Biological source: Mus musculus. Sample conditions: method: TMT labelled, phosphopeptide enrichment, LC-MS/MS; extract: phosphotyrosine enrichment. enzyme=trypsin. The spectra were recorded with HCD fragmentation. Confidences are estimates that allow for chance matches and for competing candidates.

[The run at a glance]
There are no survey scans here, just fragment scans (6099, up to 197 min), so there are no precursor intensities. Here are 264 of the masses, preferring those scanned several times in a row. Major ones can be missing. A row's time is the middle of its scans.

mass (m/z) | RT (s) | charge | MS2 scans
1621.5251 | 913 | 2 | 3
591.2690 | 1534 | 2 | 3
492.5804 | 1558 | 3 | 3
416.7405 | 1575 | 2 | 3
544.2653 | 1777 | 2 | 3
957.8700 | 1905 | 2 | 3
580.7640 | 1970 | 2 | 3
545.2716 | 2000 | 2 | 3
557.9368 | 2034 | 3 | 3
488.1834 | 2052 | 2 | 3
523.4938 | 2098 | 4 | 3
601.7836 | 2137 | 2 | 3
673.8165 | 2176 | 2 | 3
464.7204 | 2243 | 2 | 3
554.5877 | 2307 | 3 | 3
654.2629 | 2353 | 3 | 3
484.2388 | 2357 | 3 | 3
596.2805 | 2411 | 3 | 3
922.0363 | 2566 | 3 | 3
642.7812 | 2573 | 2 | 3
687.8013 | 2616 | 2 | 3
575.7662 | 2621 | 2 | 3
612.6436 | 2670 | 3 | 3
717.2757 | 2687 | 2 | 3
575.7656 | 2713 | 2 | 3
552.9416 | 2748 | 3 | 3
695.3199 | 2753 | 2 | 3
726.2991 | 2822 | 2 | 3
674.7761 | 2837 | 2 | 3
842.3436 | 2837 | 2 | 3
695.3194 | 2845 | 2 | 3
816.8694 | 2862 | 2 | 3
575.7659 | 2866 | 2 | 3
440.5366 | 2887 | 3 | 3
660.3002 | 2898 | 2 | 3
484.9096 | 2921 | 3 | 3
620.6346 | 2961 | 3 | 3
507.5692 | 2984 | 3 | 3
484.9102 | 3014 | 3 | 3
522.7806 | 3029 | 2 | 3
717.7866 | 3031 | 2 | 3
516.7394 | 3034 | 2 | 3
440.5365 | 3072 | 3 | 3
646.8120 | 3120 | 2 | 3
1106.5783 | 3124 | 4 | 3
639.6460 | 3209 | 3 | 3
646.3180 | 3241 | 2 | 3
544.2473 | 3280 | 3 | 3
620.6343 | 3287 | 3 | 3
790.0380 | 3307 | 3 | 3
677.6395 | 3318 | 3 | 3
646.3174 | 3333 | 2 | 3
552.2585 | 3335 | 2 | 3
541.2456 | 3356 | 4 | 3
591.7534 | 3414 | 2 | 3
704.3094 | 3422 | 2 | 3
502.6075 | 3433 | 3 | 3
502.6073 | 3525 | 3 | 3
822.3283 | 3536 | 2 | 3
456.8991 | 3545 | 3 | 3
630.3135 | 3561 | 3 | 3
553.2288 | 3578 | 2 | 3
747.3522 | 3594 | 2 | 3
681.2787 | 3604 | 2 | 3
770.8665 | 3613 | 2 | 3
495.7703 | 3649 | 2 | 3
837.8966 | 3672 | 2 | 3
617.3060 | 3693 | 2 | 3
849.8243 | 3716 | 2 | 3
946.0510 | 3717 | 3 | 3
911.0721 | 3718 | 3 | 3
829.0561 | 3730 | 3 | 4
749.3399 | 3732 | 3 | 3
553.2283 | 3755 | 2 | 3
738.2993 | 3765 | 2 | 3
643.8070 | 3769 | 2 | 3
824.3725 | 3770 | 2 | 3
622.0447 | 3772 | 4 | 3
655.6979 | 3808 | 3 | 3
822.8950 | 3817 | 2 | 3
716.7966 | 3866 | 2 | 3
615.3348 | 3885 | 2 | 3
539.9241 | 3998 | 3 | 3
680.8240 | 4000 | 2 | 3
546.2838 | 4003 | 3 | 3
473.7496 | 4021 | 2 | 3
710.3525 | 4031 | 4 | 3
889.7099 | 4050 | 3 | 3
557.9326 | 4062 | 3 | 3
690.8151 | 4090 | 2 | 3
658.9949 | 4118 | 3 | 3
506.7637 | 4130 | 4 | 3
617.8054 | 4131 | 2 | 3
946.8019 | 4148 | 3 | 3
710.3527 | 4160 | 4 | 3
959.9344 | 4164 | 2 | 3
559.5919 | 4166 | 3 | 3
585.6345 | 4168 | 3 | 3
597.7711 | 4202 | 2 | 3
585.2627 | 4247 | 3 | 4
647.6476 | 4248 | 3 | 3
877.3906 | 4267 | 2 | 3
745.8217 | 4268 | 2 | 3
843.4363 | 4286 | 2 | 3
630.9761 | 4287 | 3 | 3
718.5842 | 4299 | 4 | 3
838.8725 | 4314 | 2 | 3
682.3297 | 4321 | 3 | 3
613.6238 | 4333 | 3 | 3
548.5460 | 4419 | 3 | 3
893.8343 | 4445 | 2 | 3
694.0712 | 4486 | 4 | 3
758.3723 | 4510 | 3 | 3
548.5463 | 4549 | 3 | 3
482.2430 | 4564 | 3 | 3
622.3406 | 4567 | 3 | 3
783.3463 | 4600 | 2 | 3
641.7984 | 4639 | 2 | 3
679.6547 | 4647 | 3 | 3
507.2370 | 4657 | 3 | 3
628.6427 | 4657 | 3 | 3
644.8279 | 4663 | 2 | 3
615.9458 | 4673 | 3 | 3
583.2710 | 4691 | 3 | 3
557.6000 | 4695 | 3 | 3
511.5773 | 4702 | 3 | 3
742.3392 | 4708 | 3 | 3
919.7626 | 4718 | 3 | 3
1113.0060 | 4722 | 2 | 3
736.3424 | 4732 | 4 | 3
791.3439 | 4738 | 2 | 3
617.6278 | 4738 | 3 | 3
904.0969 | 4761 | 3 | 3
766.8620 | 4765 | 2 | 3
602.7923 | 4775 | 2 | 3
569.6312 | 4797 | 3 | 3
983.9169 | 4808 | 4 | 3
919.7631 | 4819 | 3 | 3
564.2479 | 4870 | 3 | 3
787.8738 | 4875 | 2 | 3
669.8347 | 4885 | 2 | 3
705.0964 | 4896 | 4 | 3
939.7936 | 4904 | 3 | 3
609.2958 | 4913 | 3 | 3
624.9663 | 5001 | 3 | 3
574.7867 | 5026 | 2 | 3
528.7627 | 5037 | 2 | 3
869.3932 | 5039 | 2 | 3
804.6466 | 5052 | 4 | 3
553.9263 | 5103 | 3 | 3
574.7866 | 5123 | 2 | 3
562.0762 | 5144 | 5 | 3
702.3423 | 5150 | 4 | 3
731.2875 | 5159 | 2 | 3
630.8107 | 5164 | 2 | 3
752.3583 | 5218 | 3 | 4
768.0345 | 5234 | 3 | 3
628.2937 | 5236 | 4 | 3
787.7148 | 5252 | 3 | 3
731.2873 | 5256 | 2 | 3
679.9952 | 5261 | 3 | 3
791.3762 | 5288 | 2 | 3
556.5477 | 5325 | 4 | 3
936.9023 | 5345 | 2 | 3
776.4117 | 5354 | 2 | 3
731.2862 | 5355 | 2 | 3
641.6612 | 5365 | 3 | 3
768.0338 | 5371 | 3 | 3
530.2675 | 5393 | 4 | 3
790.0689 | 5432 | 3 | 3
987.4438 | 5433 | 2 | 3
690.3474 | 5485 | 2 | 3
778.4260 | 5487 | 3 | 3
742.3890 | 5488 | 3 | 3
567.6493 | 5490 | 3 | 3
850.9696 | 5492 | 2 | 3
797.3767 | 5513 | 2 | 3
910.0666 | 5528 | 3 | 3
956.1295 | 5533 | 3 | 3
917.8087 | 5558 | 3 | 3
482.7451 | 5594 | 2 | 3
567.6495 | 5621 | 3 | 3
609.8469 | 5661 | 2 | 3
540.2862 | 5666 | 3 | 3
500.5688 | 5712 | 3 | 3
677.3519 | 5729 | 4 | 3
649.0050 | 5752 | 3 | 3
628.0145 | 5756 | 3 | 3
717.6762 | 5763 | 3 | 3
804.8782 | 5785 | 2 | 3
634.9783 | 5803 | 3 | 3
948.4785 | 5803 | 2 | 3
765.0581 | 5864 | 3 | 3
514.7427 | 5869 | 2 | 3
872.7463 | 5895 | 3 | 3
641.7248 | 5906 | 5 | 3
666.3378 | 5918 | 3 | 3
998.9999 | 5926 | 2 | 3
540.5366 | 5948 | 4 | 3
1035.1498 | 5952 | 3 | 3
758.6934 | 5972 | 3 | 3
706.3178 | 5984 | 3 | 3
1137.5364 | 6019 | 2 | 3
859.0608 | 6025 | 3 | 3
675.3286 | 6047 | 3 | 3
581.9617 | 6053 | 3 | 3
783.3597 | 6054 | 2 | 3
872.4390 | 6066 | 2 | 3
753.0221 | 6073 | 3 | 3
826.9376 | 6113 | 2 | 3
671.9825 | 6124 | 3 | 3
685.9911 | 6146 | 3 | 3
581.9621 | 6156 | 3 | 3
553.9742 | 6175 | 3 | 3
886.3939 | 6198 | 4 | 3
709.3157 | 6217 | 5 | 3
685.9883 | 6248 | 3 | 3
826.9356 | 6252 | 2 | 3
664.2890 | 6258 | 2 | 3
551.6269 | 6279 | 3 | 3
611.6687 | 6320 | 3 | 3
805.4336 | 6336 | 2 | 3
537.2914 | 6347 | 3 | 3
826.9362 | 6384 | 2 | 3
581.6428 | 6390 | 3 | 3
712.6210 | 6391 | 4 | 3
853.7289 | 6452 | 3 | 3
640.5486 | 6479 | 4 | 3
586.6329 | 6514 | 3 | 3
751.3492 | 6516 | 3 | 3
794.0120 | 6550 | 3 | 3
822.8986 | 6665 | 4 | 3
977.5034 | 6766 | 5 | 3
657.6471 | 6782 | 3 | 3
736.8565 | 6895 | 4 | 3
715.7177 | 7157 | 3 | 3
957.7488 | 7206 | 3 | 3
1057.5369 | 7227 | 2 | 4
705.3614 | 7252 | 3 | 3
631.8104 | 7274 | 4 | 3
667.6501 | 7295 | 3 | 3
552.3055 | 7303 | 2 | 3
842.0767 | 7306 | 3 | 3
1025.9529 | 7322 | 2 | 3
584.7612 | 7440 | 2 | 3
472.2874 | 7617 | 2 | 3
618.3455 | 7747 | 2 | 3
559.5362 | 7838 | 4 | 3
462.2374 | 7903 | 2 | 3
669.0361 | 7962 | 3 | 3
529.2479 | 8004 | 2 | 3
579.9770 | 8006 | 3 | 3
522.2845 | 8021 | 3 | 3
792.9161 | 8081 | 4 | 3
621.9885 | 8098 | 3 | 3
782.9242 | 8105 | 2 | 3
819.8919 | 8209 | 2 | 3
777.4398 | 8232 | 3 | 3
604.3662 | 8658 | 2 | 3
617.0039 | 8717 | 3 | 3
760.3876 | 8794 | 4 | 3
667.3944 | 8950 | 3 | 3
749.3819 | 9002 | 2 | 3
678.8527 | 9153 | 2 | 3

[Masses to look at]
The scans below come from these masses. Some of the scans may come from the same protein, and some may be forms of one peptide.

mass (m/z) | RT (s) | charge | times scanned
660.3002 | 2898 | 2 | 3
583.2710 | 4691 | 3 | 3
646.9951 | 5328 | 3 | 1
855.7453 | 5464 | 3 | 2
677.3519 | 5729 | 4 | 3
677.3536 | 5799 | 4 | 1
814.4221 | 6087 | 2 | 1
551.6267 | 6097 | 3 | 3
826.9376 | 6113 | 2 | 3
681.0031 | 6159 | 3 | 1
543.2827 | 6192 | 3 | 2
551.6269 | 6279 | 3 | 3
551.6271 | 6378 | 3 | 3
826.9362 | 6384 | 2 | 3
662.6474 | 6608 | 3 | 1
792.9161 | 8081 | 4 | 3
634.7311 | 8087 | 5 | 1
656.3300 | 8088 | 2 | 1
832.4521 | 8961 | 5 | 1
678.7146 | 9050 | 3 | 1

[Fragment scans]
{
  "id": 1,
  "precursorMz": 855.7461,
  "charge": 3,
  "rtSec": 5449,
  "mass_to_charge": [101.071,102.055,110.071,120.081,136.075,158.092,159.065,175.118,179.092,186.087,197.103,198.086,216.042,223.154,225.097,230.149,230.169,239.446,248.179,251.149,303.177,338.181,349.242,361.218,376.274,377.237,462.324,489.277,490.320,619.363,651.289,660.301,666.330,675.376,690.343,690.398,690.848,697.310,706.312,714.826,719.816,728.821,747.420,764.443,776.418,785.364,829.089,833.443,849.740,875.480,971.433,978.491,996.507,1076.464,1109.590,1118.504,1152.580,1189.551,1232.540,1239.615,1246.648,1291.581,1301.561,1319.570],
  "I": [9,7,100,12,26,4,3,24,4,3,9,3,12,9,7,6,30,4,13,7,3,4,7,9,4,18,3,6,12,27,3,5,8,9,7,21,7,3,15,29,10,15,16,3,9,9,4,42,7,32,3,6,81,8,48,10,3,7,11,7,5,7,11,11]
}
Best match: (tmt)-FIEAGQY(ph)NSHLYGTSVQSVR, 99%
Peak labels: immonium Q (101.071), immonium E (102.055), immonium H (110.071), immonium F (120.081), immonium Y (136.075), y1-NH3 (158.092), y1 (175.118), int GQ (186.087), int SH-CO (197.103), immonium Y(ph) (216.042), int HL-CO (223.154), int SH (225.097), tag ion (230.169), int HL (251.149), int SHL (338.181), a1 (349.242), y3 (361.218), b1 (377.237), a2 (462.324), y4 (489.277), b2 (490.320), b3 (619.363), y6 (675.376), b4 (690.398), b10-H2O++ (719.816), b10++ (728.821), b5 (747.420), y7 (776.418), b11++ (785.364), y8 (833.443), parent-H2O+++ (849.740), b6 (875.480), y9-H2O (978.491), y9 (996.507), y10 (1109.590), b7 (1118.504), b8 (1232.540), y11 (1246.648), a9 (1291.581), b9-H2O (1301.561), b9 (1319.570)

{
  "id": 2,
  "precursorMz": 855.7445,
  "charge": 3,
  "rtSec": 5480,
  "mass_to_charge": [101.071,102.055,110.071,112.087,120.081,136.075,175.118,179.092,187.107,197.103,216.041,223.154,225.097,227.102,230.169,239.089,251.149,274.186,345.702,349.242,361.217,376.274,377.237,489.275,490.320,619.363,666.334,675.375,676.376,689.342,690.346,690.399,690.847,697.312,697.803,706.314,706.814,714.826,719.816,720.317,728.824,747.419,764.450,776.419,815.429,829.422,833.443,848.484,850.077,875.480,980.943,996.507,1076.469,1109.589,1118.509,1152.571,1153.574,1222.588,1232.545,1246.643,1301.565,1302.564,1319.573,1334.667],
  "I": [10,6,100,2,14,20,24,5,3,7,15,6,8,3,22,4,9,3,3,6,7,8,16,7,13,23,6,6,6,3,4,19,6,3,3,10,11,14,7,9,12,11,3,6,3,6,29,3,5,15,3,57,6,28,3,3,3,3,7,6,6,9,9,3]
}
Same precursor as scan 1. The peaks in common include that scan's y3, y4, y6, y7, y8, y9, y10 and y11.
Best match: (tmt)-FIEAGQY(ph)NSHLYGTSVQSVR, 99%
Peak labels: immonium Q (101.071), immonium E (102.055), immonium H (110.071), immonium R-NH3 (112.087), immonium F (120.081), immonium Y (136.075), y1 (175.118), int SV (187.107), int SH-CO (197.103), immonium Y(ph) (216.041), int HL-CO (223.154), int SH (225.097), tag ion (230.169), int HL (251.149), y2 (274.186), a1 (349.242), y3 (361.217), b1 (377.237), y4 (489.275), b2 (490.320), b3 (619.363), y6 (675.375), b4 (690.399), b10-H2O++ (719.816), b10-NH3++ (720.317), b10++ (728.824), b5 (747.419), y7 (776.419), y8-H2O (815.429), y8 (833.443), parent-NH3+++ (850.077), b6 (875.480), b15-NH3++ (980.943), y9 (996.507), y10 (1109.589), b7 (1118.509), b8 (1232.545), y11 (1246.643), b9-H2O (1301.565), b9-NH3 (1302.564), b9 (1319.573)

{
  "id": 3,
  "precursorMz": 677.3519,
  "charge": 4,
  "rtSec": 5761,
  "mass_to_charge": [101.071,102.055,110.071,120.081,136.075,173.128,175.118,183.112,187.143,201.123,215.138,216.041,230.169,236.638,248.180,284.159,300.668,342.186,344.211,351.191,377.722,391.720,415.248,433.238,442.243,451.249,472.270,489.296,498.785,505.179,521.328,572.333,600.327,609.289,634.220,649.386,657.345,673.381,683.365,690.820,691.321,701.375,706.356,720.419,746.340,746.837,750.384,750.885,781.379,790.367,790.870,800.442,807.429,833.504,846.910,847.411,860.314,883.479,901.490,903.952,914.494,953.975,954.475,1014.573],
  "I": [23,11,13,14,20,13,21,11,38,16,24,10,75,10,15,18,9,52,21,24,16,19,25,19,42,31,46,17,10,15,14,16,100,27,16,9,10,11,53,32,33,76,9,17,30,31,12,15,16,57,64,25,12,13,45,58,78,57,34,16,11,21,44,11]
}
Best match: (tmt)-NAGQTVTIIAQYK(tmt)PEEY(ph)SR, 99%
Peak labels: immonium Q (101.071), immonium E (102.055), immonium Y (136.075), int TV-CO (173.128), y1 (175.118), int TV-H2O (183.112), int TI-CO (187.143), int TV (201.123), int TI (215.138), immonium Y(ph) (216.041), tag ion (230.169), b1 (344.211), b2 (415.248), b3 (472.270), y3 (505.179), int YK(tmt) (521.328), a4 (572.333), b4 (600.327), y7++ (609.289), y4 (634.220), int QYK(tmt) (649.386), a5 (673.381), b5-H2O (683.365), y8++ (690.820), y8++ isotope (691.321), b5 (701.375), int AQYK(tmt) (720.419), y9-NH3++ (746.340), y9-NH3++ isotope (746.837), y10++ (790.367), y10++ isotope (790.870), b6 (800.442), y11++ (846.910), y11++ isotope (847.411), y6 (860.314), b7-H2O (883.479), b7 (901.490), y13++ (953.975), y13++ isotope (954.475), b8 (1014.573)

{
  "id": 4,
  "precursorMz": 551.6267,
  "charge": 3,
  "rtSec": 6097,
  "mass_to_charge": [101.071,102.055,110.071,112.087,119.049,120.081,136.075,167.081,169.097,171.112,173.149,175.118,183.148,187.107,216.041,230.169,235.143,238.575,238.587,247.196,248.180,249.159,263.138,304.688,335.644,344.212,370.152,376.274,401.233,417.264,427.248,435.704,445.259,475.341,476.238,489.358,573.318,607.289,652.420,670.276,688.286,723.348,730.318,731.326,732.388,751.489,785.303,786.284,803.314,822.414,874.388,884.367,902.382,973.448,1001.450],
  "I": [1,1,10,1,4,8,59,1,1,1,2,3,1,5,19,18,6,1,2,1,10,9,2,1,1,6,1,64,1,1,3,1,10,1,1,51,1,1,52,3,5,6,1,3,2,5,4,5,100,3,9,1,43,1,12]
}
Best match: (tmt)-NTY(ph)DVVYLK(tmt), 99%
Peak labels: immonium Y (136.075), immonium Y(ph) (216.041), tag ion (230.169), int VY-CO (235.143), int VY (263.138), b1 (344.212), y1 (376.274), a2 (417.264), b2-H2O (427.248), b2 (445.259), y2 (489.358), y3 (652.420), b3-H2O (670.276), b3 (688.286), y4 (751.489), b4-H2O (785.303), b4-NH3 (786.284), b4 (803.314), a5 (874.388), b5-H2O (884.367), b5 (902.382), b6 (1001.450)

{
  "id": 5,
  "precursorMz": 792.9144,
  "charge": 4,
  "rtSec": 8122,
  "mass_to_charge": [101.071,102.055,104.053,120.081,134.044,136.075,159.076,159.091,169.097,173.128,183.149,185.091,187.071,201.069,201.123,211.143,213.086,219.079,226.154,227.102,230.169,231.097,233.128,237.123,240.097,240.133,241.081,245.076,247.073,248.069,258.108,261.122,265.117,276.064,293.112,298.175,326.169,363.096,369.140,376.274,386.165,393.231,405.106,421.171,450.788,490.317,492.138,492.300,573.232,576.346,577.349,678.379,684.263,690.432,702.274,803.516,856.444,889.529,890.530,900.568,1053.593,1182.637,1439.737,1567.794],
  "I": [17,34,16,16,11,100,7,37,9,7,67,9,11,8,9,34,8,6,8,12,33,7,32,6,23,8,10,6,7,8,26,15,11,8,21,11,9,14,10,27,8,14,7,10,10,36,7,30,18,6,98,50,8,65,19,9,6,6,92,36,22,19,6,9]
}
Best match: (tmt)-YVWLVYEQEQPLSC(cam)DEPILSNK(tmt), 99%
Peak labels: immonium Q (101.071), immonium E (102.055), immonium Y (136.075), immonium W (159.091), int LS-CO (173.128), int PL-CO (183.149), int LS (201.123), int PL (211.143), int EP (227.102), tag ion (230.169), int EQ-H2O (240.097), int DE (245.076), int SC(cam) (248.069), int EQ (258.108), int YE-CO (265.117), int C(cam)D (276.064), int YE (293.112), int PLS (298.175), int SC(cam)D (363.096), y1 (376.274), int QEQ (386.165), b1 (393.231), int C(cam)DE (405.106), int YEQ (421.171), y6++ (450.788), y2 (490.317), int SC(cam)DE (492.138), b2 (492.300), int PLSC(cam)D (573.232), y3 (577.349), b3 (678.379), y4 (690.432), int PLSC(cam)DE (702.274), y5 (803.516), y13-H2O++ (856.444), b5 (890.530), y6 (900.568), b6 (1053.593), b7 (1182.637), b9 (1439.737), b10 (1567.794)

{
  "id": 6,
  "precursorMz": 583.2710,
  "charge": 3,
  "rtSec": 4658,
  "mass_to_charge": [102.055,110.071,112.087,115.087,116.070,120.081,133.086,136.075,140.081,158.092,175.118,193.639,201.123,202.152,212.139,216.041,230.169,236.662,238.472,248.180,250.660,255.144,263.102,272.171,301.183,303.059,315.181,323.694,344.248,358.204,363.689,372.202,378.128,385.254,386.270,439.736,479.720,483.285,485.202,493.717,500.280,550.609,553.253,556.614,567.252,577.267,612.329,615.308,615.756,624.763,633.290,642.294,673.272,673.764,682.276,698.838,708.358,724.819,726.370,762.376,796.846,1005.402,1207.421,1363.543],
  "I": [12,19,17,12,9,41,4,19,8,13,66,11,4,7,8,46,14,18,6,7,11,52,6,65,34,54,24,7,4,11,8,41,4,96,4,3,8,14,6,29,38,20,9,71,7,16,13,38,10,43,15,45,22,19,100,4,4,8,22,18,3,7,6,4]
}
Best match: (tmt)-RNENY(ph)FDDIPR, 99%
Peak labels: immonium E (102.055), immonium R-NH3 (112.087), immonium F (120.081), immonium Y (136.075), y1-NH3 (158.092), y1 (175.118), b1++ (193.639), immonium Y(ph) (216.041), tag ion (230.169), b2++ (250.660), y2-NH3 (255.144), int FD (263.102), y2 (272.171), b3++ (315.181), b4-NH3++ (363.689), b4++ (372.202), int FDD (378.128), y3 (385.254), b1 (386.270), b2-NH3 (483.285), b5-NH3++ (485.202), b5++ (493.717), y4 (500.280), parent-H3PO4+++ (550.609), b6++ (567.252), parent-H2O+++ (577.267), b3-NH3 (612.329), y5 (615.308), b7-H2O++ (615.756), b7++ (624.763), b8-H2O++ (673.272), b8-NH3++ (673.764), b8++ (682.276), b4-NH3 (726.370), y6 (762.376), y7 (1005.402), b8 (1363.543)

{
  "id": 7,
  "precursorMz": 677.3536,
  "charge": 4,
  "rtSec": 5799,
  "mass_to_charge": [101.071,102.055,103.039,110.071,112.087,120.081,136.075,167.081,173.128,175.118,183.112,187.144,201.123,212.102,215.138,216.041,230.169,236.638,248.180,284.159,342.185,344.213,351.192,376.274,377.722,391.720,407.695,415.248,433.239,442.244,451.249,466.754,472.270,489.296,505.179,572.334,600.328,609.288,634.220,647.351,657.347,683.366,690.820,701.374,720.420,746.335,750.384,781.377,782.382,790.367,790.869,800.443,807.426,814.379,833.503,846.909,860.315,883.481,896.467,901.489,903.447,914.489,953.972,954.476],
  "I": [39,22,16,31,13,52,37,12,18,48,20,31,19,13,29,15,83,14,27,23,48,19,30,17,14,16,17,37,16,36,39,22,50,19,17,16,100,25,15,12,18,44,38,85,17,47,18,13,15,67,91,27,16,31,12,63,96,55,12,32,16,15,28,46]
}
The same precursor as scan 3. The peaks in common include that scan's y3, y4, y6, y7++, y8++, y10++, y11++ and y13++.
Best match: (tmt)-NAGQTVTIIAQYK(tmt)PEEY(ph)SR, 99%
Peak labels: immonium Q (101.071), immonium E (102.055), immonium R-NH3 (112.087), immonium Y (136.075), int TV-CO (173.128), y1 (175.118), int TV-H2O (183.112), int TI-CO (187.144), int TV (201.123), int TI (215.138), immonium Y(ph) (216.041), tag ion (230.169), b1 (344.213), b2 (415.248), b3 (472.270), y3 (505.179), a4 (572.334), b4 (600.328), y7++ (609.288), y4 (634.220), b5-H2O (683.366), y8++ (690.820), b5 (701.374), int AQYK(tmt) (720.420), y9-NH3++ (746.335), y10++ (790.367), y10++ isotope (790.869), b6 (800.443), y11++ (846.909), y6 (860.315), b7-H2O (883.481), b7 (901.489), y12++ (903.447), y13++ (953.972), y13++ isotope (954.476)

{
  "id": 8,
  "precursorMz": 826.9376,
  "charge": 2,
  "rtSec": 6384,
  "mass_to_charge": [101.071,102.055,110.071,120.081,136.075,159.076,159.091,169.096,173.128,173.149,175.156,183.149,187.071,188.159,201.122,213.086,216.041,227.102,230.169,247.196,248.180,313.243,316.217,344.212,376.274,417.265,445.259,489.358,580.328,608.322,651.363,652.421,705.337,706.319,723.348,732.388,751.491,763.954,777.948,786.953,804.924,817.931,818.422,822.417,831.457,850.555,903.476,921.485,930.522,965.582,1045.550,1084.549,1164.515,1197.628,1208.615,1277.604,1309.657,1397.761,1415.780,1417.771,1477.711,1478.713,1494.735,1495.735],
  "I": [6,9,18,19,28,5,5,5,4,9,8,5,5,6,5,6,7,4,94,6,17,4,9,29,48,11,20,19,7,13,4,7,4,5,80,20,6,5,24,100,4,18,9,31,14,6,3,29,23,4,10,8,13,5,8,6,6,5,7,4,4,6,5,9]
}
Same neutral mass as scan 4, in a different charge state, but 5 min later. A modification may sit on another residue here, which would move the fragments between the two sites. Shared peaks include that scan's b1, b2, y1 and y2.
Best match: (tmt)-NTYDVVY(ph)LK(tmt), 99%
Peak labels: immonium Y (136.075), immonium Y(ph) (216.041), tag ion (230.169), a1 (316.217), b1 (344.212), y1 (376.274), a2 (417.265), b2 (445.259), y2 (489.358), a3 (580.328), b3 (608.322), b4-H2O (705.337), b4-NH3 (706.319), b4 (723.348), y3 (732.388), parent-H3PO4++ (777.948), parent-H2O++ (817.931), parent-NH3++ (818.422), b5 (822.417), y4 (831.457), b6-H2O (903.476), b6 (921.485), y5 (930.522), y6 (1045.550), b7 (1164.515), y7 (1208.615), b8 (1277.604), y8 (1309.657)

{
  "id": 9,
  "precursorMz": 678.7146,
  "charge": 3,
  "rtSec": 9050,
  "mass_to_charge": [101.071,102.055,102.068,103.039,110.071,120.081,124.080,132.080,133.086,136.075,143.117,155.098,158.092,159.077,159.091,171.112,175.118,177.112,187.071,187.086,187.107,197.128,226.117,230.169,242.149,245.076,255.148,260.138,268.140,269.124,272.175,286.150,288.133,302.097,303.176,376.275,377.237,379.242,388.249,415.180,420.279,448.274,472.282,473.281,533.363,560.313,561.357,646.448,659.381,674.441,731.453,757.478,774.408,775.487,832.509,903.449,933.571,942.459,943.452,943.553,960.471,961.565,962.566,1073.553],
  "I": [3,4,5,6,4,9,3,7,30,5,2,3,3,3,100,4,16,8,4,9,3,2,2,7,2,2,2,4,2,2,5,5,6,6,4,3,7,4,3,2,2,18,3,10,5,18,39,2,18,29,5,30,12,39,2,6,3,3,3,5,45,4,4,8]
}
Best match: (tmt)-FALITWIGEDVSGLQR, 90%
Peak labels: immonium Q (101.071), immonium E (102.055), immonium F (120.081), int IG-CO (143.117), y1-NH3 (158.092), int GE-CO (159.077), immonium W (159.091), int IG (171.112), y1 (175.118), int GE (187.071), int VS (187.107), tag ion (230.169), int LQ (242.149), int ED (245.076), int TW-CO (260.138), y2-NH3 (286.150), int TW (288.133), int GED (302.097), y2 (303.176), b1 (377.237), int IGED (415.180), a2 (420.279), b2 (448.274), y4 (473.281), a3 (533.363), y5 (560.313), b3 (561.357), a4 (646.448), y6 (659.381), b4 (674.441), b5-H2O (757.478), y7 (774.408), b5 (775.487), y8 (903.449), a6 (933.571), y9-H2O (942.459), y9-NH3 (943.452), b6-H2O (943.553), y9 (960.471), b6 (961.565), b6 isotope (962.566), y10 (1073.553)

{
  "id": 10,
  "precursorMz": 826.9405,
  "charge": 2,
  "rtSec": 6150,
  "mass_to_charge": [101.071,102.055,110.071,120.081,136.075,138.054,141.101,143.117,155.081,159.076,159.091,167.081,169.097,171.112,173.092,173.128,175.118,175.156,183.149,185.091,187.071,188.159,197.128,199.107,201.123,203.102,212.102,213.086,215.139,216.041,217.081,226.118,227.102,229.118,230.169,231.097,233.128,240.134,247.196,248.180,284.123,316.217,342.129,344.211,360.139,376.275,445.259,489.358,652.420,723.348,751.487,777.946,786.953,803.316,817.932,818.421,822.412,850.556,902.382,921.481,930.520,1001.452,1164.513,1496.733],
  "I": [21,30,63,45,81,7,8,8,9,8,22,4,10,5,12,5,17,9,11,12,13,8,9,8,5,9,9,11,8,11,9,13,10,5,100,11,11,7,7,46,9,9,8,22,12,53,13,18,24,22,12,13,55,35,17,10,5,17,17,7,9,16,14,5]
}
Same precursor as scan 8, but 4 min earlier. A modification may sit on another residue here, which would move the fragments between the two sites. Recurring here: scan 8's b1, b2, b7, y1 and y2.
Best match: (tmt)-NTY(ph)DVVYLK(tmt), 99%
Peak labels: immonium Y (136.075), immonium Y(ph) (216.041), tag ion (230.169), a1 (316.217), b1 (344.211), y1 (376.275), b2 (445.259), y2 (489.358), y3 (652.420), y4 (751.487), parent-H3PO4++ (777.946), b4 (803.316), parent-H2O++ (817.932), parent-NH3++ (818.421), y5 (850.556), b5 (902.382), b6 (1001.452), b7 (1164.513)

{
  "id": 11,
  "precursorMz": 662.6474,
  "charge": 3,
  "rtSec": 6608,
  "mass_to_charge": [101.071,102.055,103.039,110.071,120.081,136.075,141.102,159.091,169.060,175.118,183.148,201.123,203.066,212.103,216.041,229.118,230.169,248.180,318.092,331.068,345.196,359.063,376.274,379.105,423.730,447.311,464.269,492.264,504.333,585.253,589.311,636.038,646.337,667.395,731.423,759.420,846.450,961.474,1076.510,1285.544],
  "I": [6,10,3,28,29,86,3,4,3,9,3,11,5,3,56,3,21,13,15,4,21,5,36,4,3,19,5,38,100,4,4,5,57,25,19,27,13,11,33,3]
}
Best match: (tmt)-DFPGLSDDY(ph)YGAK(tmt), 98%
Peak labels: immonium F (120.081), immonium Y (136.075), int LS (201.123), int SD (203.066), immonium Y(ph) (216.041), tag ion (230.169), int SDD (318.092), int DY(ph)-CO (331.068), b1 (345.196), int DY(ph) (359.063), y1 (376.274), y2 (447.311), a2 (464.269), b2 (492.264), y3 (504.333), int PGLSDD (585.253), b3 (589.311), b4 (646.337), y4 (667.395), a5 (731.423), b5 (759.420), b6 (846.450), b7 (961.474), b8 (1076.510)

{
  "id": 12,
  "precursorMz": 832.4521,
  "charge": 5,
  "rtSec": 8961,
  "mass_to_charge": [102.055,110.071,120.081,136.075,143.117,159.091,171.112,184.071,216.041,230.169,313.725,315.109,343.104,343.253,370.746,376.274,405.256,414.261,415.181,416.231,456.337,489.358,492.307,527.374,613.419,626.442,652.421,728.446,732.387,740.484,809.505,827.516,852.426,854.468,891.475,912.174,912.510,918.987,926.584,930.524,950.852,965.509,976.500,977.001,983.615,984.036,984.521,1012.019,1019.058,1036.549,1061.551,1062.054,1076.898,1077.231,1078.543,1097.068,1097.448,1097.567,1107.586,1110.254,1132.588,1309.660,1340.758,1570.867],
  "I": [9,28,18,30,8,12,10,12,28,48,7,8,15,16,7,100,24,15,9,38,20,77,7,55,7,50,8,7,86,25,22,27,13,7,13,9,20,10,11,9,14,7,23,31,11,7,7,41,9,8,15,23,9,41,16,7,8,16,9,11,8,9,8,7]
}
Compared with scan 8, this peptide measures about 2505.36 Da heavier. Recurring here: that scan's y1, y2, y3, y5 and y8.
Best match: (tmt)-ILAVNSVGLEDVMHEDAVAALK(tmt)N(deam)TYDVVY(ph)LK(tmt), 60%; (tmt)-ILAVNSVGLEDVMHEDAVAALK(tmt)NTYDVVY(ph)LK(tmt) with an M+1 precursor, 30%
The extra dalton could be deamidation or an isotope peak.
Peak labels for the leading candidate: immonium E (102.055), immonium H (110.071), immonium Y (136.075), int AV-CO (143.117), int AV (171.112), immonium Y(ph) (216.041), tag ion (230.169), int VY(ph)-CO (315.109), int VY(ph) (343.104), b1 (343.253), y1 (376.274), int GLED (415.181), y4++ (416.231), b2 (456.337), y2 (489.358), b3 (527.374), int AALK(tmt) (613.419), b4 (626.442), y3 (732.387), b5 (740.484), b6-H2O (809.505), b6 (827.516), b14++ (854.468), y10++ (891.475), b22+++ (912.174), b22+++ isotope (912.510), b15++ (918.987), b7 (926.584), y5 (930.524), b16++ (976.500), b16++ isotope (977.001), b17++ (1012.019), y13++ (1019.058), b18++ (1061.551), b18++ isotope (1062.054), b26+++ (1076.898), b19++ (1097.068), b19++ isotope (1097.567), b20++ (1132.588), y8 (1309.660), b11 (1340.758), b13 (1570.867)

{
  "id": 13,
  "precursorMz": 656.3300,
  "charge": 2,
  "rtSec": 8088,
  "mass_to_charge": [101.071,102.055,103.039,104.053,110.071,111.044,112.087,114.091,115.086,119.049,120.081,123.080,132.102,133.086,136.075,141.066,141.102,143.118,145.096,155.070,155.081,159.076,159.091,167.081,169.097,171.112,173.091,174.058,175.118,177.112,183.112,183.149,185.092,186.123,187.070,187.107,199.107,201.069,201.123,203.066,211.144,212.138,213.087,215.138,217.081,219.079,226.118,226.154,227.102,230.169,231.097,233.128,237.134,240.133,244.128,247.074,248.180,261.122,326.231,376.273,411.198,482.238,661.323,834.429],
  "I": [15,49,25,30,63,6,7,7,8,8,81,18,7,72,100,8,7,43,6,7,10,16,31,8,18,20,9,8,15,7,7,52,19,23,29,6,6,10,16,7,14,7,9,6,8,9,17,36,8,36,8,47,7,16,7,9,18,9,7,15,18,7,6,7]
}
Best match: no confident match

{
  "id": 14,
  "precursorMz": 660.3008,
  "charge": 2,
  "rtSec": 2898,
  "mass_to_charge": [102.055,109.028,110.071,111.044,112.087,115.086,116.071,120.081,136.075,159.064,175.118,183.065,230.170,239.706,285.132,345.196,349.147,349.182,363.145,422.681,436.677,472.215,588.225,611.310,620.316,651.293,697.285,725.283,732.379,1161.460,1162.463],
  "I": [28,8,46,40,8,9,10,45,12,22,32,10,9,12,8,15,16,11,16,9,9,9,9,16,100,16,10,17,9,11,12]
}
Best match: (tmt)-DY(ph)HFVSSR, 99%
Peak labels: immonium H (110.071), immonium R-NH3 (112.087), immonium F (120.081), immonium Y (136.075), y1 (175.118), tag ion (230.170), int HF (285.132), b1 (345.196), y3 (349.182), b4++ (436.677), b2 (588.225), parent-H3PO4++ (611.310), parent-H2O++ (651.293), a3 (697.285), b3 (725.283), y6 (732.379)

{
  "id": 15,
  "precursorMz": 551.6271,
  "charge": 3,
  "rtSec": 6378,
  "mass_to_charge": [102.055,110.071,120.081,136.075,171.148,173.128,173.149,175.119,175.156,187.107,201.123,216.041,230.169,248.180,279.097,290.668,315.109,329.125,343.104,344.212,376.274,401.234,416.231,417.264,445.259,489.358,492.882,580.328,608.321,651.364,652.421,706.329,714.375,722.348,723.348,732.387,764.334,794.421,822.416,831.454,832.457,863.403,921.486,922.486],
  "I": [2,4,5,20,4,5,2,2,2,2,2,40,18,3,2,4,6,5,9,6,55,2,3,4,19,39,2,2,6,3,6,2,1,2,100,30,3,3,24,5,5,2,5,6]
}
Same neutral mass as scan 8, in a different charge state and at about the same time. Recurring here: scan 8's b3, b4, b5, b6, y1, y2, y3 and y4.
Best match: (tmt)-NTYDVVY(ph)LK(tmt), 99%
Peak labels: immonium Y (136.075), immonium Y(ph) (216.041), tag ion (230.169), int YD (279.097), int VY(ph)-CO (315.109), int VY(ph) (343.104), b1 (344.212), y1 (376.274), y4++ (416.231), a2 (417.264), b2 (445.259), y2 (489.358), a3 (580.328), b3 (608.321), y3-H2O (714.375), b4 (723.348), y3 (732.387), a5 (794.421), b5 (822.416), y4 (831.454), y4 isotope (832.457), b6 (921.486), b6 isotope (922.486)

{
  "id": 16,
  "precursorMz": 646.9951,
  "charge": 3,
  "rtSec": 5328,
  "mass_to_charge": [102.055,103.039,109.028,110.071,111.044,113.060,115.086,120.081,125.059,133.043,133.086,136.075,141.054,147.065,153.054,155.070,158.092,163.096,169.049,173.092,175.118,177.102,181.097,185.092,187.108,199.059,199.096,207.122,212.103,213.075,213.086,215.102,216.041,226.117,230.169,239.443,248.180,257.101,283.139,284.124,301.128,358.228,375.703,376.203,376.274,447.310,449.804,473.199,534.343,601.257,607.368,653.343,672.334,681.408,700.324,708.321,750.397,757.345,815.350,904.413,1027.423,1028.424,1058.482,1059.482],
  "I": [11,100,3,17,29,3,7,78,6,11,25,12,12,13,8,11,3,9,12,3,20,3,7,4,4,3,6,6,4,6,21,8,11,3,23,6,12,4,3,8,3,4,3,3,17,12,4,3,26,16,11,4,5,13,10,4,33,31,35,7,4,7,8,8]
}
Best match: (tmt)-QY(ph)VGFATLPNQVHR, 99%
Peak labels: immonium H (110.071), immonium F (120.081), immonium Y (136.075), y1-NH3 (158.092), y1 (175.118), immonium Y(ph) (216.041), tag ion (230.169), b1 (358.228), y6++ (375.703), b2 (601.257), y5 (653.343), a3 (672.334), b3 (700.324), y6 (750.397), b4 (757.345), b5 (904.413), b7-H2O (1058.482), b7-H2O isotope (1059.482)

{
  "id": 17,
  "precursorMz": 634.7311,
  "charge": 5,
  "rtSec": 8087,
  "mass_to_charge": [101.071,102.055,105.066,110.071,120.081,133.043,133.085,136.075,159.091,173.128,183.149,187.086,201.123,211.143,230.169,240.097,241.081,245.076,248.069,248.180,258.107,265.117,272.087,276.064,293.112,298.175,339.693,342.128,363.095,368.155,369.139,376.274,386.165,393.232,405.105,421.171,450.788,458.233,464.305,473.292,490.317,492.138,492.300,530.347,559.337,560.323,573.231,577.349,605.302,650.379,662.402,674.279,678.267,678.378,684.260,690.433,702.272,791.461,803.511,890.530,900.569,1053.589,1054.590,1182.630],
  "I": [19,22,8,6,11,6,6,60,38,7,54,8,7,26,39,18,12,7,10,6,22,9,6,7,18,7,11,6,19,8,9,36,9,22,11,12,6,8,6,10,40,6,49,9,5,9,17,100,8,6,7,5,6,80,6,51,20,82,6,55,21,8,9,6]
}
Best match: (tmt)-YVWLVYEQEQPLSC(cam)DEPILSNK(tmt) with an M+1 precursor, 98%
Peak labels: immonium Q (101.071), immonium E (102.055), immonium C(cam) (133.043), immonium Y (136.075), immonium W (159.091), int LS-CO (173.128), int PL-CO (183.149), int LS (201.123), int PL (211.143), tag ion (230.169), int EQ-H2O (240.097), int DE (245.076), int SC(cam) (248.069), int EQ (258.107), int YE-CO (265.117), int C(cam)D (276.064), int YE (293.112), int PLS (298.175), int DEP (342.128), int SC(cam)D (363.095), int QEQ-H2O (368.155), y1 (376.274), int QEQ (386.165), b1 (393.232), int C(cam)DE (405.105), int YEQ (421.171), y6++ (450.788), a2 (464.305), y2-NH3 (473.292), y2 (490.317), int SC(cam)DE (492.138), b2 (492.300), y3-H2O (559.337), y3-NH3 (560.323), int PLSC(cam)D (573.231), y3 (577.349), a3 (650.379), b3 (678.378), y4 (690.433), int PLSC(cam)DE (702.272), b4 (791.461), y5 (803.511), b5 (890.530), y6 (900.569), b6 (1053.589), b6 isotope (1054.590), b7 (1182.630)

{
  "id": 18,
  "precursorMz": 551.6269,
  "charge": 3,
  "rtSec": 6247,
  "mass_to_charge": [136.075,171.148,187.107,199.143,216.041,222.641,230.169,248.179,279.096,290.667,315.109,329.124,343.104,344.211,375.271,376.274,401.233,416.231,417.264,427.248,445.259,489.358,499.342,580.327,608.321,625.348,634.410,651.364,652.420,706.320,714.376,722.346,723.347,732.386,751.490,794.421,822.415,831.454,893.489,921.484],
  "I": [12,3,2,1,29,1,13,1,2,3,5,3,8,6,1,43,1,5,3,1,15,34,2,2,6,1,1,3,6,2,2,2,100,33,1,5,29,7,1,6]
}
Same precursor as scan 4, but 2 min later. A modification may sit on another residue here, which would move the fragments between the two sites. The peaks in common include that scan's b1, b2, y1 and y2.
Best match: (tmt)-NTYDVVY(ph)LK(tmt), 99%
Peak labels: immonium Y (136.075), int VV-CO (171.148), int VV (199.143), immonium Y(ph) (216.041), tag ion (230.169), int YD (279.096), int VY(ph)-CO (315.109), int VY(ph) (343.104), b1 (344.211), y1 (376.274), y4++ (416.231), a2 (417.264), b2-H2O (427.248), b2 (445.259), y2 (489.358), a3 (580.327), b3 (608.321), b4-NH3 (706.320), y3-H2O (714.376), b4 (723.347), y3 (732.386), a5 (794.421), b5 (822.415), y4 (831.454), a6 (893.489), b6 (921.484)

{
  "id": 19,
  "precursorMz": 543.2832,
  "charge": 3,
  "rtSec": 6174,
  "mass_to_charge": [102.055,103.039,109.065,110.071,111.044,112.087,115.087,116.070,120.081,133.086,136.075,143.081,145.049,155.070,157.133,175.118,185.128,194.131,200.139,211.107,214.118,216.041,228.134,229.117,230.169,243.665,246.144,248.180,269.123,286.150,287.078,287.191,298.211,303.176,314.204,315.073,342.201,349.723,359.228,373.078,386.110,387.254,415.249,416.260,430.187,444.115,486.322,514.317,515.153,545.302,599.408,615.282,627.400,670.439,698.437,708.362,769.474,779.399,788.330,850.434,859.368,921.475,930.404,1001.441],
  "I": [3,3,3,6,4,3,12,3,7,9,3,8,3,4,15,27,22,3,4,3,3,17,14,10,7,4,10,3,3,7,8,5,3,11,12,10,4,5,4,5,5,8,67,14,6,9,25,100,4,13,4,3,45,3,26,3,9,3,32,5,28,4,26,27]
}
Best match: (tmt)-GQVLAAAY(ph)ELQR, 99%
Peak labels: immonium E (102.055), immonium R-NH3 (112.087), int AA-CO (115.087), immonium Y (136.075), int AA (143.081), int LA-CO (157.133), y1 (175.118), int LA (185.128), int QV-CO (200.139), int AAA (214.118), immonium Y(ph) (216.041), int QV (228.134), tag ion (230.169), y2-NH3 (286.150), int AY(ph)-CO (287.078), b1 (287.191), y2 (303.176), int AY(ph) (315.073), int Y(ph)E (373.078), int AAY(ph) (386.110), a2 (387.254), b2 (415.249), y3 (416.260), y6++ (430.187), int AY(ph)E (444.115), a3 (486.322), b3 (514.317), int AAY(ph)E (515.153), y4 (545.302), a4 (599.408), b4 (627.400), a5 (670.439), b5 (698.437), b6 (769.474), y5 (788.330), y6 (859.368), y7 (930.404), y8 (1001.441)

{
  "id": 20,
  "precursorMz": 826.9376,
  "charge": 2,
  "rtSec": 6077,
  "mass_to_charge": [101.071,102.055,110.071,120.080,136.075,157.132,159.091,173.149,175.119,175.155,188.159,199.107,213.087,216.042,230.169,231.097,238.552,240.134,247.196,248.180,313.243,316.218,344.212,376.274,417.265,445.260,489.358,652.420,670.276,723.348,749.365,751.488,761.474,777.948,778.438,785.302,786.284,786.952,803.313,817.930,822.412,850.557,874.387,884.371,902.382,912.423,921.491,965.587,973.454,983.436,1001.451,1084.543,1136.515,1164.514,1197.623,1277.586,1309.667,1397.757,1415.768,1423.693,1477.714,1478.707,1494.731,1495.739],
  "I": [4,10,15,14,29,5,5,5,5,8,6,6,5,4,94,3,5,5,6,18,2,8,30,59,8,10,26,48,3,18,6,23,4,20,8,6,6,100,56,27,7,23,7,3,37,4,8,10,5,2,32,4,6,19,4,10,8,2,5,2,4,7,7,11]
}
The same precursor as scan 8, but 5 min earlier. A modification may sit on another residue here, which would move the fragments between the two sites. Shared peaks include scan 8's b1, b2, b7, b8, y1, y2 and y8.
Best match: (tmt)-NTY(ph)DVVYLK(tmt), 99%
Peak labels: immonium Y (136.075), immonium Y(ph) (216.042), tag ion (230.169), a1 (316.218), b1 (344.212), y1 (376.274), a2 (417.265), b2 (445.260), y2 (489.358), y3 (652.420), b3-H2O (670.276), y4 (751.488), parent-H3PO4++ (777.948), b4-H2O (785.302), b4-NH3 (786.284), b4 (803.313), parent-H2O++ (817.930), y5 (850.557), a5 (874.387), b5-H2O (884.371), b5 (902.382), y6 (965.587), a6 (973.454), b6-H2O (983.436), b6 (1001.451), a7 (1136.515), b7 (1164.514), b8 (1277.586), y8 (1309.667)

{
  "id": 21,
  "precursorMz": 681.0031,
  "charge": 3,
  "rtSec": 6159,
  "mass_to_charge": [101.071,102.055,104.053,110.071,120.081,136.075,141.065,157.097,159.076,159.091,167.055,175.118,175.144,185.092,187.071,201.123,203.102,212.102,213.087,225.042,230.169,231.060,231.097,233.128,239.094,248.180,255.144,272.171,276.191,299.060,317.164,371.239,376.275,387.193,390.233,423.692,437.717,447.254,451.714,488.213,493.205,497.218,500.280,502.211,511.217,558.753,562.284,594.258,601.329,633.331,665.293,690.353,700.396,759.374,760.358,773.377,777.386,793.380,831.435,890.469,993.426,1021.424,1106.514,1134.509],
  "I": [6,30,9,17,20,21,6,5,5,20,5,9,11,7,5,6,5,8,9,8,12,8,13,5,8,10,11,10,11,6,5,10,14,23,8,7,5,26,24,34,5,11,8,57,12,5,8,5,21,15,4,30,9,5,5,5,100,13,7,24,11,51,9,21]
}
Best match: no confident match

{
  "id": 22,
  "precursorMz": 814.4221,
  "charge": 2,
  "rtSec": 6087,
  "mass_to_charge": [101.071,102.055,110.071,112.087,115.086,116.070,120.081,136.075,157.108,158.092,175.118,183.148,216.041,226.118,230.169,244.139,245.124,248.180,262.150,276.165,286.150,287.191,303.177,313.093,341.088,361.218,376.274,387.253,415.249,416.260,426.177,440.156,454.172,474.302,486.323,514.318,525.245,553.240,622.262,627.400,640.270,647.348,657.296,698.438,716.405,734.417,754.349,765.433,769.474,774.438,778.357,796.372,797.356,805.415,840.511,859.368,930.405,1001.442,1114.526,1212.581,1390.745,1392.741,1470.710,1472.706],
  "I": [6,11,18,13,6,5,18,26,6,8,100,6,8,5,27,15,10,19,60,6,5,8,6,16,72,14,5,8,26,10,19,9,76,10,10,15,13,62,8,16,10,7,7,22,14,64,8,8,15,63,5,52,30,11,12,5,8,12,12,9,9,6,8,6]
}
The same neutral mass as scan 19, at another charge. The peaks in common include that scan's b5, b6, y1, y2, y3, y6, y7 and y8.
Best match: (tmt)-GQVLAAAY(ph)ELQR, 99%
Peak labels: immonium Q (101.071), immonium E (102.055), immonium R-NH3 (112.087), immonium Y (136.075), y1-H2O (157.108), y1-NH3 (158.092), y1 (175.118), immonium Y(ph) (216.041), tag ion (230.169), y2-NH3 (286.150), b1 (287.191), y2 (303.177), a2 (387.253), b2 (415.249), y3 (416.260), a3 (486.323), b3 (514.318), b4 (627.400), b5 (698.438), parent-H3PO4++ (765.433), b6 (769.474), parent-H2O++ (805.415), b7 (840.511), y6 (859.368), y7 (930.405), y8 (1001.442), y9 (1114.526), b9 (1212.581)

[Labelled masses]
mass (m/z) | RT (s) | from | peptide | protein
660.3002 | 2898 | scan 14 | (tmt)-DY(ph)HFVSSR | Dlg4
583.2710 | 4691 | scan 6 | (tmt)-RNENY(ph)FDDIPR | Anks1b
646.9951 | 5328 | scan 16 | (tmt)-QY(ph)VGFATLPNQVHR | Septin5
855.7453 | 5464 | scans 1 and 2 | (tmt)-FIEAGQY(ph)NSHLYGTSVQSVR | Dlg4
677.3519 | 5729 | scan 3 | (tmt)-NAGQTVTIIAQYK(tmt)PEEY(ph)SR | Dlg4
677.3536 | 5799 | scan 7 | (tmt)-NAGQTVTIIAQYK(tmt)PEEY(ph)SR | Dlg4
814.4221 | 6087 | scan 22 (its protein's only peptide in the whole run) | (tmt)-GQVLAAAY(ph)ELQR | Sptbn2 (rests on one peptide)
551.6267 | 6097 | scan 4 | (tmt)-NTY(ph)DVVYLK(tmt) | Dlg4
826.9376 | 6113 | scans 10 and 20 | (tmt)-NTY(ph)DVVYLK(tmt) | Dlg4
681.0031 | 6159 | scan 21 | unknown | -
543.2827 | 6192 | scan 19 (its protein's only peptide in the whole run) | (tmt)-GQVLAAAY(ph)ELQR | Sptbn2 (rests on one peptide)
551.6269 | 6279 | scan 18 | (tmt)-NTYDVVY(ph)LK(tmt) | Dlg4
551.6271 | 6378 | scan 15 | (tmt)-NTYDVVY(ph)LK(tmt) | Dlg4
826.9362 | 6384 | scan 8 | (tmt)-NTYDVVY(ph)LK(tmt) | Dlg4
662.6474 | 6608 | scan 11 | (tmt)-DFPGLSDDY(ph)YGAK(tmt) | Dlg3
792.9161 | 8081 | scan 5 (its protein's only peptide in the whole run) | (tmt)-YVWLVYEQEQPLSC(cam)DEPILSNK(tmt) | Pebp1 (rests on one peptide)
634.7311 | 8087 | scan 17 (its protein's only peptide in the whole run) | (tmt)-YVWLVYEQEQPLSC(cam)DEPILSNK(tmt) with an M+1 precursor | Pebp1 (rests on one peptide)
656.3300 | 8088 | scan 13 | unknown | -
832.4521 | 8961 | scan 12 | (tmt)-ILAVNSVGLEDVMHEDAVAALK(tmt)N(deam)TYDVVY(ph)LK(tmt) (uncertain) | Dlg4
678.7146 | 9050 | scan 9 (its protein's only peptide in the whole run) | (tmt)-FALITWIGEDVSGLQR | Cotl1 (rests on one peptide)

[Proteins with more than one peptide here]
- Scans 1, 2, 3, 4, 7, 8, 10, 12, 14, 15, 18 and 20: 5 peptides of Disks large homolog 4 (Dlg4, Q62108). These scans cover residues 212-242, 381-399, 579-586 and 598-617 of its 724 residues.